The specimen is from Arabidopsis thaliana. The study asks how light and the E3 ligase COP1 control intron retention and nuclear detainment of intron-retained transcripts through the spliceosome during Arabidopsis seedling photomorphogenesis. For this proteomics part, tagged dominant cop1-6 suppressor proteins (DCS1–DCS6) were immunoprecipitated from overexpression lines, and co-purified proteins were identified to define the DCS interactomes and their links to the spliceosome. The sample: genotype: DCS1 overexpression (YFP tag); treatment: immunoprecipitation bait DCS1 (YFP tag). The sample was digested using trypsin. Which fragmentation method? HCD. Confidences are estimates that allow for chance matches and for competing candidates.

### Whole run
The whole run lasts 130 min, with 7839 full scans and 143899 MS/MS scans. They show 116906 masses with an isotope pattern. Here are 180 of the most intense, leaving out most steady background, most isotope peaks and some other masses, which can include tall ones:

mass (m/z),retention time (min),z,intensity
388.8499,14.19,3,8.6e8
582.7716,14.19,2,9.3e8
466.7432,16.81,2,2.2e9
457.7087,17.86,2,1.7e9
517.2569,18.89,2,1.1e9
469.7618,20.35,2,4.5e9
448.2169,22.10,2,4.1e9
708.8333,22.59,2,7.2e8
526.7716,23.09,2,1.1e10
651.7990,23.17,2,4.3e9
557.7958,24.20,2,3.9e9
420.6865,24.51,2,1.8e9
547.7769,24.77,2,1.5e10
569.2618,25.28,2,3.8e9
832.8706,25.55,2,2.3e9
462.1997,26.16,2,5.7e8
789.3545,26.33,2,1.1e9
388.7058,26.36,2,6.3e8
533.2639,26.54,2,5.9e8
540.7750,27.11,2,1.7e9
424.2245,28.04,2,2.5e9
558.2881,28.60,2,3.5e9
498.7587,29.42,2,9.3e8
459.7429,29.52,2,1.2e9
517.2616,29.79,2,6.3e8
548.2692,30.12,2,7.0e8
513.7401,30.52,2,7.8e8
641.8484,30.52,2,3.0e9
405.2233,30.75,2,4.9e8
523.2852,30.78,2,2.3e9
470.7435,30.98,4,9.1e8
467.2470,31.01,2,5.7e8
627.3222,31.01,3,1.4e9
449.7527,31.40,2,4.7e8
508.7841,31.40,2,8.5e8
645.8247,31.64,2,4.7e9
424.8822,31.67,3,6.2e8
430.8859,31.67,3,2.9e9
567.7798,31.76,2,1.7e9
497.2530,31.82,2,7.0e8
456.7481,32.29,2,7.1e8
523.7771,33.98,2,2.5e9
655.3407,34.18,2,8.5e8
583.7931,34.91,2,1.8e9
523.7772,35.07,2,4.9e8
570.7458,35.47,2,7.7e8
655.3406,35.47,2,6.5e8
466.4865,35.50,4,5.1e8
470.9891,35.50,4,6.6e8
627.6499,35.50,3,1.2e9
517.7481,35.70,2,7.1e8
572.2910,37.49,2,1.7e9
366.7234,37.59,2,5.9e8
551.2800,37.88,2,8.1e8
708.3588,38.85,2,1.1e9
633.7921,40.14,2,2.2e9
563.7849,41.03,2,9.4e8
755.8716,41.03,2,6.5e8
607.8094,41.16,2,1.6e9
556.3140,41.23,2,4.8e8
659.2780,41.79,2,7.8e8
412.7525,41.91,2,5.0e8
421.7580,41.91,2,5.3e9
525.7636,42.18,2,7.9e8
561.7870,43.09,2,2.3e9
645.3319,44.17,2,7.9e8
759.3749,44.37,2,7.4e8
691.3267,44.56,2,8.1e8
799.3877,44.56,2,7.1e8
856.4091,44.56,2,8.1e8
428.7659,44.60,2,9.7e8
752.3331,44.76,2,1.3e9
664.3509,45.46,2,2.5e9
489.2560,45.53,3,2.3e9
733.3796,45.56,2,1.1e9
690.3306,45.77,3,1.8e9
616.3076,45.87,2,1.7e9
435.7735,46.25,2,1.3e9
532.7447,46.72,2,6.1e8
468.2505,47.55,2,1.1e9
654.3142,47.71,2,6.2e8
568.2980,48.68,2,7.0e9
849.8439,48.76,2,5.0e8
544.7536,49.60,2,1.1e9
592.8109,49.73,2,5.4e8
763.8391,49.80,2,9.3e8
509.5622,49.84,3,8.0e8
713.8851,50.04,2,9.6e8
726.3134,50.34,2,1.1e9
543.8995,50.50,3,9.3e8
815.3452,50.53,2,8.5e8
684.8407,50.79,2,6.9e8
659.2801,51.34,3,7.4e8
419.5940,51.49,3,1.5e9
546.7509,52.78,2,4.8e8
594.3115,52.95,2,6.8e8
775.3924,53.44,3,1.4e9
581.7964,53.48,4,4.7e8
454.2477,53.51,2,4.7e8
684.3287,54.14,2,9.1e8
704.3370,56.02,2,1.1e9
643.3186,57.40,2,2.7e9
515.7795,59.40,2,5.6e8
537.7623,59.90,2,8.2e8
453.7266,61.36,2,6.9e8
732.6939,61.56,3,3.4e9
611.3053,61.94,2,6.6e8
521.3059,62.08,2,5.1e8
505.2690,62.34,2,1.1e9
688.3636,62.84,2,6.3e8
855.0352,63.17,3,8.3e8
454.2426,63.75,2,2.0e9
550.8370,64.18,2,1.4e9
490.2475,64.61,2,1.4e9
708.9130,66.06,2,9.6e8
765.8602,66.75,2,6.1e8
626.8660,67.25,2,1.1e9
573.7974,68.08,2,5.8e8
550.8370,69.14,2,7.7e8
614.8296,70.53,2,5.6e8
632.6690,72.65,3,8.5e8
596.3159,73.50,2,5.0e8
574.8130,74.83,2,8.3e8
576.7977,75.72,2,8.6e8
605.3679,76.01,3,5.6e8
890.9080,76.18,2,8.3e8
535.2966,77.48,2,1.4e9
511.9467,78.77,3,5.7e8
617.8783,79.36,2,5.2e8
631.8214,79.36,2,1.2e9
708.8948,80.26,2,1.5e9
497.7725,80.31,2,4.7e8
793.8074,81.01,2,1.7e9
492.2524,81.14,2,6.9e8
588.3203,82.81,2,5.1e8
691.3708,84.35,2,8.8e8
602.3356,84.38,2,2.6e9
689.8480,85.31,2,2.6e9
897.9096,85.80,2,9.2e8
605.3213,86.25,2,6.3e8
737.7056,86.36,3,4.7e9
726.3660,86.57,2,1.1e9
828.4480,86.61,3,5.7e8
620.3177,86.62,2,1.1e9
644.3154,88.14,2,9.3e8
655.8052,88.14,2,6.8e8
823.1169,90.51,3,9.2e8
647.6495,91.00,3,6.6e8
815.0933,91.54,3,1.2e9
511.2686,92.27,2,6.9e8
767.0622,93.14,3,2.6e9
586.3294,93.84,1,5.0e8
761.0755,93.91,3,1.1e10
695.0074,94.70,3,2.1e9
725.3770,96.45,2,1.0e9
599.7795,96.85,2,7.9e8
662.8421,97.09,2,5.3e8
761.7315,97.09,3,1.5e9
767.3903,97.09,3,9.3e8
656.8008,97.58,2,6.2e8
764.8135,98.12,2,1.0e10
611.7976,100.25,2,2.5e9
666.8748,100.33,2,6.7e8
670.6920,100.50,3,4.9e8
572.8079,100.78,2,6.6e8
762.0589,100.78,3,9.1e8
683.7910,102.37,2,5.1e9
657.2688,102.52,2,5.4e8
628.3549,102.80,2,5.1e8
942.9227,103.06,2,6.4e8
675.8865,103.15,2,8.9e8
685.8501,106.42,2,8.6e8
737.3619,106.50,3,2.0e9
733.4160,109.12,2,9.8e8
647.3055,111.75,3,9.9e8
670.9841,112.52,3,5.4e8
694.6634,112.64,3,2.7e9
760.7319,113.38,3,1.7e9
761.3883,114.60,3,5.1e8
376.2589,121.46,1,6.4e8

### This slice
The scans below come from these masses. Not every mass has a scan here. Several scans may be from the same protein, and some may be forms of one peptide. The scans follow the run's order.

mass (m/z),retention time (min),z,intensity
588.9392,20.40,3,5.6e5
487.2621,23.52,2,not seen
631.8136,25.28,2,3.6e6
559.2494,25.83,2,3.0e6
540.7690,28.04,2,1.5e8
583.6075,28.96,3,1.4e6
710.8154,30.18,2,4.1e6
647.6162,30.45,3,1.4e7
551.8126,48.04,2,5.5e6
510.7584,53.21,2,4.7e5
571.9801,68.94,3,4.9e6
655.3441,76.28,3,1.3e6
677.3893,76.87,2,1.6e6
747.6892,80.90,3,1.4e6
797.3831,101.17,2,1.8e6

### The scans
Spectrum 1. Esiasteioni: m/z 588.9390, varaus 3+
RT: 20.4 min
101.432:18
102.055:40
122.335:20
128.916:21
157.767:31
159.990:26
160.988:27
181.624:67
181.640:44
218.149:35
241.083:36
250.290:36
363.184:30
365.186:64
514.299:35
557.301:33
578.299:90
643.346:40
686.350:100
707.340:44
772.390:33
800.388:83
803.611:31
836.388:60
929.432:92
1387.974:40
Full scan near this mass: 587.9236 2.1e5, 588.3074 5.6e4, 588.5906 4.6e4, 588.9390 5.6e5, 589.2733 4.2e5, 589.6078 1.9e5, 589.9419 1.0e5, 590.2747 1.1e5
Top hit: ATRVEEGGEEENVM[Oxidation]AK
Estimated confidence: high
Peak labels: y2 at 218.149, y3 at 365.186, y5 at 578.299, y6 at 707.340, y7 at 836.388, b5 at 557.301, b6 at 686.350, b8 at 800.388, b9 at 929.432, y5-CH4SO at 514.299, y6-CH4SO at 643.346, y7-CH4SO at 772.390, b7-H2O^2 at 363.184, imm E at 102.055

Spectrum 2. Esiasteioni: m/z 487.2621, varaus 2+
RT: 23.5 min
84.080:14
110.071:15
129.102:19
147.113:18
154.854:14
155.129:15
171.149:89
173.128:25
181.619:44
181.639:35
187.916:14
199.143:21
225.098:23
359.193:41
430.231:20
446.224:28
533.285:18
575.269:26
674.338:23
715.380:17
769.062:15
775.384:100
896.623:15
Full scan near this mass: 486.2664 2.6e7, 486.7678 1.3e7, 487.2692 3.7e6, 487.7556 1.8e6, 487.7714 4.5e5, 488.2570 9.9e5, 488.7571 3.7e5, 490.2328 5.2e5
Top hit: VVTVESPDK
Estimated confidence: high
Peak labels: y1 at 147.113, y3 at 359.193, y4 at 446.224, y5 at 575.269, y6 at 674.338, y7 at 775.384, b2 at 199.143, y1-H2O at 129.102, a2 at 171.149, imm K-NH3 at 84.080

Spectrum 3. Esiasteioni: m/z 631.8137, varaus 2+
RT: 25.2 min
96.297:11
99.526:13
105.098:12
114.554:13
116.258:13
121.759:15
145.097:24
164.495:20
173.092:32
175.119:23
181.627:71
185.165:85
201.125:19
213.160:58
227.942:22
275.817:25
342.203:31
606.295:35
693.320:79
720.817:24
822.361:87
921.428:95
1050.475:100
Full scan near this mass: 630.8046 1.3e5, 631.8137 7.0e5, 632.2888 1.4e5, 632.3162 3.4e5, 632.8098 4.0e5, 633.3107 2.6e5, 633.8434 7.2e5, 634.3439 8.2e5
Top hit: VIEVESSSEQR
Estimated confidence: high
Peak labels: y1 at 175.119, y5 at 606.295, y6 at 693.320, y7 at 822.361, y8 at 921.428, y9 at 1050.475, b2 at 213.160, b3 at 342.203, a2 at 185.165

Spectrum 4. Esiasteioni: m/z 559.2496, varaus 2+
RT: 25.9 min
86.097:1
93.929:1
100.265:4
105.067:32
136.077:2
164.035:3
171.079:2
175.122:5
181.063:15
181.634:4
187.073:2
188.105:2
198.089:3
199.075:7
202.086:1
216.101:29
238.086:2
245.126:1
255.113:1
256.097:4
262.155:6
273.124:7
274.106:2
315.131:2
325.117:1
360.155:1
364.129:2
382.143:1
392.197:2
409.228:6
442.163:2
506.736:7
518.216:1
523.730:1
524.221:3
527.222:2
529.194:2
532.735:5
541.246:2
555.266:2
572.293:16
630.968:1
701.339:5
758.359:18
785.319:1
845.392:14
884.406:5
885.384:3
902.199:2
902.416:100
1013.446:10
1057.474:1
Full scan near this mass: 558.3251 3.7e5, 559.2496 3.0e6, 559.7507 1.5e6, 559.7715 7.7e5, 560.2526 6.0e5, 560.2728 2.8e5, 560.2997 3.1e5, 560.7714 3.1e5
Top hit: SQGSGEYFSR
Estimated confidence: high
Peak labels: y1 at 175.122, y2 at 262.155, y3 at 409.228, y4 at 572.293, y5 at 701.339, y6 at 758.359, y7 at 845.392, y8 at 902.416, b2 at 216.101, b3 at 273.124, b4 at 360.155, y3-NH3 at 392.197, y4-NH3 at 555.266, y8-H2O at 884.406, y8-NH3 at 885.384, y9-NH3 at 1013.446, y9-H2O^2 at 506.736, b2-H2O at 198.089, b2-NH3 at 199.075, b3-H2O at 255.113, b3-NH3 at 256.097, b6-NH3 at 529.194, a2 at 188.105, a3 at 245.126, GE internal at 187.073, GSG internal at 202.086, SGE internal at 274.106, EYFS internal at 527.222, imm Y at 136.077

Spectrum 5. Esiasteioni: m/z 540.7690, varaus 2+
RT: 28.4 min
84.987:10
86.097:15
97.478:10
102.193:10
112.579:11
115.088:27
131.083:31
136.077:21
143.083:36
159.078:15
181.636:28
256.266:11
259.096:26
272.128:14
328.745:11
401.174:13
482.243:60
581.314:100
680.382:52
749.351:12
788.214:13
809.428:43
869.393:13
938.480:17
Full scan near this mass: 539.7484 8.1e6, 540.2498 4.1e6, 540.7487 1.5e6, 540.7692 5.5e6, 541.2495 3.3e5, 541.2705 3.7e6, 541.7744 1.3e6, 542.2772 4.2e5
Top hit: AAEEVVYSGR
Estimated confidence: high
Peak labels: y4 at 482.243, y5 at 581.314, y6 at 680.382, y7 at 809.428, y8 at 938.480, b2 at 143.083, b3 at 272.128, b4 at 401.174, a2 at 115.088, EE internal at 259.096, imm Y at 136.077

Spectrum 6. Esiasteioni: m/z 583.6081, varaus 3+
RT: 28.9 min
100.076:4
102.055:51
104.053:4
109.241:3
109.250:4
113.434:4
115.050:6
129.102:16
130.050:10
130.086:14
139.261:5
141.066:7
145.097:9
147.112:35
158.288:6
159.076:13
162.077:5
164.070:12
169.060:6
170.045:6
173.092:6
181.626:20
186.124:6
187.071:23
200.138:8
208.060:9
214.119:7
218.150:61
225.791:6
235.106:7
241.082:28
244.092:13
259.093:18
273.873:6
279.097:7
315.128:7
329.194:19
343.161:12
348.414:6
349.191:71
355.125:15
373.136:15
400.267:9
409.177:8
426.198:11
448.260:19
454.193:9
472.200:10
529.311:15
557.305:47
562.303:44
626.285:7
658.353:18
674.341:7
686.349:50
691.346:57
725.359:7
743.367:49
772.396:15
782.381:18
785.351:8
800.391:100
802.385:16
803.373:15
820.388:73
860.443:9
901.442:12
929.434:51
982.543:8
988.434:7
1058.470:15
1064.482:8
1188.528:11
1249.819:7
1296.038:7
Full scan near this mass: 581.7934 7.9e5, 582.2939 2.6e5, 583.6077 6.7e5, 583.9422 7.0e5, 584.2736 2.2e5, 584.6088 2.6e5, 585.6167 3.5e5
Compared with scan 1, the neutral mass is about 15.99 Da lighter. Recurring here: that scan's b5, b6, b8, b9 and y2. Moved by the same mass: that scan's y3 to 349.191, y5 to 562.303, y6 to 691.346, y7 to 820.388.
Top hit: ATRVEEGGEEENVMAK
Estimated confidence: high
Peak labels: y1 at 147.112, y2 at 218.150, y3 at 349.191, y4 at 448.260, y5 at 562.303, y6 at 691.346, y7 at 820.388, b2 at 173.092, b3 at 329.194, b5 at 557.305, b6 at 686.349, b7 at 743.367, b8 at 800.391, b9 at 929.434, b10 at 1058.470, y1-H2O at 129.102, y1-NH3 at 130.086, y2-H2O at 200.138, y7-H2O at 802.385, y9-H2O at 988.434, b7-H2O at 725.359, b8-H2O at 782.381, a2 at 145.097, a5 at 529.311, a6 at 658.353, a8 at 772.396, a9 at 901.442, GG internal at 115.050, EG-CO internal at 159.076, EG-H2O internal at 169.060, NV-CO internal at 186.124, EG internal at 187.071, NV internal at 214.119, EE-H2O internal at 241.082, EN internal at 244.092, EE internal at 259.093, ENV internal at 343.161, EEN-H2O internal at 355.125, EEN internal at 373.136, imm E at 102.055, imm M at 104.053

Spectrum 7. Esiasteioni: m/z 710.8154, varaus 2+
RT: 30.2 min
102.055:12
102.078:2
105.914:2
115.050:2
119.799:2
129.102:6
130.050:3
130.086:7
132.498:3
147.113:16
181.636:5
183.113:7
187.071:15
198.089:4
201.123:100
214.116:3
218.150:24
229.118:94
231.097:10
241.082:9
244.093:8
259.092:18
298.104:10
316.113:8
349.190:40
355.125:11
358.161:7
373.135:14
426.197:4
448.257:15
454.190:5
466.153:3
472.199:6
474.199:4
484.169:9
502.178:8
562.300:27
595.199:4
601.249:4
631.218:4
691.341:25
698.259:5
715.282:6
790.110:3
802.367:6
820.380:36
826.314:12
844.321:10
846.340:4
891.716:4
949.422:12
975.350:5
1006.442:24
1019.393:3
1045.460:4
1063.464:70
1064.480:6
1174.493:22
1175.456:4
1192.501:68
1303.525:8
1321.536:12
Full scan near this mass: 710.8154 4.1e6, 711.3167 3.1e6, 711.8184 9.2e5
Compared with scan 6, this peptide measures about 328.19 Da lighter. Recurring here: that scan's y1, y2, y3, y4, y5, y6 and y7. Shifted by that mass: scan 6's b5 to 229.118 (b2 here), b6 to 358.161 (b3 here), b8 to 472.199 (b5 here), b9 to 601.249 (b6 here).
Top hit: VEEGGEEENVMAK
Estimated confidence: high
Peak labels: y1 at 147.113, y2 at 218.150, y3 at 349.190, y4 at 448.257, y5 at 562.300, y6 at 691.341, y7 at 820.380, y8 at 949.422, y9 at 1006.442, y10 at 1063.464, y11 at 1192.501, y12 at 1321.536, b2 at 229.118, b3 at 358.161, b5 at 472.199, b6 at 601.249, y1-H2O at 129.102, y1-NH3 at 130.086, y7-H2O at 802.367, y10-H2O at 1045.460, y11-H2O at 1174.493, y12-H2O at 1303.525, b5-H2O at 454.190, a2 at 201.123, GG internal at 115.050, EG internal at 187.071, NV internal at 214.116, EE-CO internal at 231.097, EE-H2O internal at 241.082, EN internal at 244.093, EE internal at 259.092, EEG-H2O internal at 298.104, EEG internal at 316.113, EEN-H2O internal at 355.125, EEN internal at 373.135, ENVM internal at 474.199, EEEN internal at 502.178, imm E at 102.055

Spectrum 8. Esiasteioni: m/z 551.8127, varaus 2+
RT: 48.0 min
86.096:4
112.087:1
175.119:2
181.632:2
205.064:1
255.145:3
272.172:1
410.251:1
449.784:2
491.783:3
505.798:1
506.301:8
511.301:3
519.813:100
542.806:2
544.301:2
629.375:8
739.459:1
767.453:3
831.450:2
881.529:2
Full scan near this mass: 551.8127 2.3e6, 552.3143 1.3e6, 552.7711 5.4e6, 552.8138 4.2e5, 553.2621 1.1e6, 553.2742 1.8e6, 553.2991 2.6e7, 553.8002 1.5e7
Top hit: GM[Oxidation]IRPFLPR
Estimated confidence: high
Peak labels: y1 at 175.119, y2 at 272.172, y5 at 629.375, y7^2 at 449.784, b2 at 205.064, b7 at 831.450, y2-NH3 at 255.145, y7-NH3 at 881.529, b4-CH4SO at 410.251, b7-CH4SO at 767.453, parent-CH4SO^2 at 519.813, parent-H2O^2 at 542.806, imm L/I at 86.096, imm R-NH3 at 112.087

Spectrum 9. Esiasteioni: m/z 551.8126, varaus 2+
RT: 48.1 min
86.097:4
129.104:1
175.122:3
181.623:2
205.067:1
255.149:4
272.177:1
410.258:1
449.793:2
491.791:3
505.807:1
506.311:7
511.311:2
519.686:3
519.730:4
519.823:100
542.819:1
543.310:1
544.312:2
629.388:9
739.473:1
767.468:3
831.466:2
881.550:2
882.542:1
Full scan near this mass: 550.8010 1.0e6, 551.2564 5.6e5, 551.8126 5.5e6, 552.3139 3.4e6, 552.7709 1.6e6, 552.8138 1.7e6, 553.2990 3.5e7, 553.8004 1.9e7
The same precursor as scan 8 and at about the same time. The peaks in common include that scan's b2, b7, y1, y2, y5 and y7^2.
Top hit: GM[Oxidation]IRPFLPR
Estimated confidence: high
Peak labels: y1 at 175.122, y2 at 272.177, y5 at 629.388, y7^2 at 449.793, b2 at 205.067, b7 at 831.466, y2-NH3 at 255.149, y7-NH3 at 881.550, b4-CH4SO at 410.258, b7-CH4SO at 767.468, parent-CH4SO^2 at 519.823, parent-H2O^2 at 542.819, parent-NH3^2 at 543.310, imm L/I at 86.097

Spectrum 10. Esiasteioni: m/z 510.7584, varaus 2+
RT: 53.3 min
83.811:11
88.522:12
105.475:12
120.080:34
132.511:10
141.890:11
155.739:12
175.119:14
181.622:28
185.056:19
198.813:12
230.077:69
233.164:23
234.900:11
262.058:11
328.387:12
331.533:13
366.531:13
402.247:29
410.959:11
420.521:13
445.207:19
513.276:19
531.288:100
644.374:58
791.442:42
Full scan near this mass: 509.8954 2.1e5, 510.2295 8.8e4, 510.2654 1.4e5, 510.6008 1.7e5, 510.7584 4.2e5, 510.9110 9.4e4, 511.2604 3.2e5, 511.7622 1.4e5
Top hit: DNFIEAGVR
Estimated confidence: high
Peak labels: y1 at 175.119, y4 at 402.247, y5 at 531.288, y6 at 644.374, y7 at 791.442, b2 at 230.077, y5-H2O at 513.276, imm F at 120.080

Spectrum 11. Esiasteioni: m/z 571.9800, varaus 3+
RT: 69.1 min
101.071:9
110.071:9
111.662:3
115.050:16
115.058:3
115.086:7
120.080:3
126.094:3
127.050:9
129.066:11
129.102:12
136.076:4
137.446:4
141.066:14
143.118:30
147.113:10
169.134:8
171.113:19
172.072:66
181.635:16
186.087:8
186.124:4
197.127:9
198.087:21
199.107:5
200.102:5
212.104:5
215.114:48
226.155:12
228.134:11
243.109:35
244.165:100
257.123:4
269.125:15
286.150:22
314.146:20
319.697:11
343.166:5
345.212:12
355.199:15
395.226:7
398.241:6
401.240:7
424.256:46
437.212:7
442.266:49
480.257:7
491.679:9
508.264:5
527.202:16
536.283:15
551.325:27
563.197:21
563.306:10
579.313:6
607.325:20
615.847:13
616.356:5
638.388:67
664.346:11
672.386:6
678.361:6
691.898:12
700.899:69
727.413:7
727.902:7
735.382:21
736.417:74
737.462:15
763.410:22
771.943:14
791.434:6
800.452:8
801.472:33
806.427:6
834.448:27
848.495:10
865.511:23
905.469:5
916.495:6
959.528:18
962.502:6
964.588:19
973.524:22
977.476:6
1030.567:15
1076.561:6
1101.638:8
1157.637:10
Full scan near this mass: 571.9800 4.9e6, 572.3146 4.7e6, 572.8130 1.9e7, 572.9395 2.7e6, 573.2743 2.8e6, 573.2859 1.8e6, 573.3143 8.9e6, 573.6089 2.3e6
Top hit: GGGAAGLEHVQVPVPTPK
Estimated confidence: high
Peak labels: y1 at 147.113, y2 at 244.165, y3 at 345.212, y4 at 442.266, y6 at 638.388, y6^2 at 319.697, y7 at 737.462, y8 at 865.511, y9 at 964.588, y10 at 1101.638, y10^2 at 551.325, y11^2 at 615.847, y12^2 at 672.386, y13^2 at 700.899, y14^2 at 736.417, y15^2 at 771.943, y16^2 at 800.452, b2 at 115.050, b3 at 172.072, b4 at 243.109, b5 at 314.146, b11 at 977.476, y1-H2O at 129.102, y2-H2O at 226.155, y4-H2O at 424.256, y8-NH3 at 848.495, y13-H2O^2 at 691.898, y14-H2O^2 at 727.413, y14-NH3^2 at 727.902, y16-H2O^2 at 791.434, a4 at 215.114, a5 at 286.150, GA internal at 129.066, GL-CO internal at 143.118, VP-CO internal at 169.134, GL internal at 171.113, GGA internal at 186.087, VP internal at 197.127, PT internal at 199.107, GAA internal at 200.102, VQ internal at 228.134, GGAA internal at 257.123, PVPT internal at 395.226, GLEH internal at 437.212, imm Q at 101.071, imm H at 110.071

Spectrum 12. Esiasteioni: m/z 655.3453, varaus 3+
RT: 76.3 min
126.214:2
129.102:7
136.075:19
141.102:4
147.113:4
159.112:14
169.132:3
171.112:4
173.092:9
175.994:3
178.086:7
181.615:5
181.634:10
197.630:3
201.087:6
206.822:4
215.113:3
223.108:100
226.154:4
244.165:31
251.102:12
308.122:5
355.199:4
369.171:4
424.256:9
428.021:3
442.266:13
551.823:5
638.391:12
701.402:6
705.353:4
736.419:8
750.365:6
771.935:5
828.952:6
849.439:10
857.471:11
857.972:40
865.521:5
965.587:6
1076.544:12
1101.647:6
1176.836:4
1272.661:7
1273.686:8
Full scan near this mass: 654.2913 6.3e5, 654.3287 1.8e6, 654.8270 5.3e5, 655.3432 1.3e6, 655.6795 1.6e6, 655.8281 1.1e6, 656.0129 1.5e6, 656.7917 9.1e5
Against scan 11, this peptide measures about 250.10 Da heavier. The peaks in common include scan 11's y1, y2, y4, y6, y8, y10, y14^2 and y15^2.
Top hit: SYGGGAAGLEHVQVPVPTPK
Estimated confidence: high
Peak labels: y1 at 147.113, y2 at 244.165, y4 at 442.266, y6 at 638.391, y8 at 865.521, y10 at 1101.647, y14^2 at 736.419, y15^2 at 771.935, y17^2 at 828.952, y18^2 at 857.471, b2 at 251.102, b3 at 308.122, y1-H2O at 129.102, y2-H2O at 226.154, y4-H2O at 424.256, a2 at 223.108, GL internal at 171.112, imm Y at 136.075

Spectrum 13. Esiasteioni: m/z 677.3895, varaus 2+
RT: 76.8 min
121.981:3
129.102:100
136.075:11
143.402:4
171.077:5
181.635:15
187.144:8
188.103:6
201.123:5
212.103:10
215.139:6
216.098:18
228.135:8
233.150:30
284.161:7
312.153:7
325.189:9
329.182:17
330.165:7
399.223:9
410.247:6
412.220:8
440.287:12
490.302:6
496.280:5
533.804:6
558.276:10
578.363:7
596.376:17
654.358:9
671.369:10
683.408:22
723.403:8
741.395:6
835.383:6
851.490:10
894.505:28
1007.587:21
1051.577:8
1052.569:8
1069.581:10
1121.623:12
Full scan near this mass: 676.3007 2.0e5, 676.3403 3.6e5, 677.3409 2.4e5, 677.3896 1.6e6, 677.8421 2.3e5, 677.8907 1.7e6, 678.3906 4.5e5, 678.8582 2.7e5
Top hit: GVKPTLSPNLNTL
Estimated confidence: high
Peak labels: y2 at 233.150, y6 at 671.369, y10 at 1069.581, b6 at 596.376, b7 at 683.408, b9 at 894.505, b10 at 1007.587, b11 at 1121.623, y2-H2O at 215.139, y3-H2O at 329.182, y3-NH3 at 330.165, y10-H2O at 1051.577, y10-NH3 at 1052.569, b6-H2O at 578.363, a2 at 129.102, NT-CO internal at 188.103, LS internal at 201.123, PN internal at 212.103, NT internal at 216.098, NL internal at 228.135, PNL internal at 325.189, PTLS internal at 399.223, LSPN internal at 412.220, KPTL internal at 440.287

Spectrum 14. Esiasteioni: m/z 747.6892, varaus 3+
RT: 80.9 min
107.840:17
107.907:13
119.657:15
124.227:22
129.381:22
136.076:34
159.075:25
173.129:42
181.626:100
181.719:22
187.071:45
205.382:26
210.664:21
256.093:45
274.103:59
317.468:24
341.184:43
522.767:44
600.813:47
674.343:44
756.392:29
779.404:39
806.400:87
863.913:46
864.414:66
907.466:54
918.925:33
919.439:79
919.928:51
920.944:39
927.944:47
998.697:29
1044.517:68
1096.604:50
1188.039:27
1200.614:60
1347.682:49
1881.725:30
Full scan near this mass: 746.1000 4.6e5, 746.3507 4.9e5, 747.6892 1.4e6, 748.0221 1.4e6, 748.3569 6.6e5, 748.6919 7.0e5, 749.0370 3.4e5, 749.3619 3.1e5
Top hit: ADSLQDTYFGVHQEQLYAR
Estimated confidence: high
Peak labels: y6 at 779.404, y7 at 907.466, y8 at 1044.517, y8^2 at 522.767, y10 at 1200.614, y10^2 at 600.813, y11 at 1347.682, y11^2 at 674.343, y13^2 at 806.400, y14^2 at 863.913, y15^2 at 927.944, b2 at 187.071, b3 at 274.103, y15-H2O^2 at 918.925, y15-NH3^2 at 919.439, b3-H2O at 256.093, a2 at 159.075, imm Y at 136.076, y14^2 isotope at 864.414

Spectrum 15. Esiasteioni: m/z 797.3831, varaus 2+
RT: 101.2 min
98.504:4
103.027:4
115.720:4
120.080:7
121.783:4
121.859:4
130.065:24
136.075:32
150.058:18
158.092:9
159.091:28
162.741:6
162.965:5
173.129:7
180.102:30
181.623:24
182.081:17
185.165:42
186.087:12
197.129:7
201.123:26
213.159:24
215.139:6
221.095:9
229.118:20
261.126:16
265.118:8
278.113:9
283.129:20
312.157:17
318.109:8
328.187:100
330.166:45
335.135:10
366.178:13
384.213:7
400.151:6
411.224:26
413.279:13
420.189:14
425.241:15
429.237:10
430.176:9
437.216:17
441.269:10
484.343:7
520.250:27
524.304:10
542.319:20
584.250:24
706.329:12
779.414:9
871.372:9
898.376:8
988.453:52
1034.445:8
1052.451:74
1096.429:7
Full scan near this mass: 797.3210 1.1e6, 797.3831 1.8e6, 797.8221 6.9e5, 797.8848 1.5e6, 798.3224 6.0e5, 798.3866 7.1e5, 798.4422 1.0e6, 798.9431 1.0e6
Top hit: VIDITPGPNAM[Oxidation]WTY
Estimated confidence: medium
Could also be: VIDITPGPNAMW[Oxidation]TY - very low
Peak labels for the first candidate: y1 at 182.081, y2 at 283.129, y7 at 898.376, y9 at 1052.451, b2 at 213.159, b3 at 328.187, b4 at 441.269, b5 at 542.319, y2-H2O at 265.118, y9-CH4SO at 988.453, y9-H2O at 1034.445, b5-H2O at 524.304, a2 at 185.165, a4 at 413.279, DIT-H2O internal at 312.157, DIT internal at 330.166, PGPN internal at 366.178, PNAM[Oxidation] internal at 430.176, PGPNA internal at 437.216, PGPNAM[Oxidation] internal at 584.250, imm Y at 136.075, imm W at 159.091

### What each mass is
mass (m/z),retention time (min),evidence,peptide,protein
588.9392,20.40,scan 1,ATRVEEGGEEENVM[Oxidation]AK,PSA3
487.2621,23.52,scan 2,VVTVESPDK,FTSH9
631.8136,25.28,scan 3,VIEVESSSEQR,QUA2
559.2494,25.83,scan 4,SQGSGEYFSR,ASPG1
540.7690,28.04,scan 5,AAEEVVYSGR,FTSH9 (or a close relative)
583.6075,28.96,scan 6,ATRVEEGGEEENVMAK,PSA3
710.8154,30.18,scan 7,VEEGGEEENVMAK,PSA3
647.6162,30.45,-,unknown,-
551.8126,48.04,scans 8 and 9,GM[Oxidation]IRPFLPR,CEQORH
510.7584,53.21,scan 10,DNFIEAGVR,QUA2
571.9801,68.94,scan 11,GGGAAGLEHVQVPVPTPK,CEQORH
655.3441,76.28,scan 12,SYGGGAAGLEHVQVPVPTPK,CEQORH
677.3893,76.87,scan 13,GVKPTLSPNLNTL,HCAR
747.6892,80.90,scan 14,ADSLQDTYFGVHQEQLYAR,HCAR
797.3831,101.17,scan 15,VIDITPGPNAM[Oxidation]WTY (site uncertain),CEQORH

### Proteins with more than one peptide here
- Scans 1, 6 and 7: 2 peptides of Photosystem I assembly factor PSA3, chloroplastic (PSA3, Q9M3C6). These scans cover residues 238-253 of its 277 residues.
- Scans 2 and 5: 2 peptides of ATP-dependent zinc metalloprotease FTSH 9, chloroplastic (FTSH9, Q9FIM2). These scans cover residues 494-502 and 660-669 of its 806 residues. 1 of the peptides could also come from a close relative.
- Scans 3 and 10: 2 peptides of Probable pectin methyltransferase QUA2 (QUA2, Q9C9Q8). These scans cover residues 267-275 and 660-670 of its 684 residues.
- Scans 8, 9, 11, 12 and 15: 4 peptides of Chloroplast envelope quinone oxidoreductase homolog (CEQORH, Q9SV68). These scans cover residues 13-32, 55-63 and 247-260 of its 329 residues.
- Scans 13 and 14: 2 peptides of 7-hydroxymethyl chlorophyll a reductase, chloroplastic (HCAR, Q8GS60). These scans cover residues 104-122 and 181-193 of its 462 residues.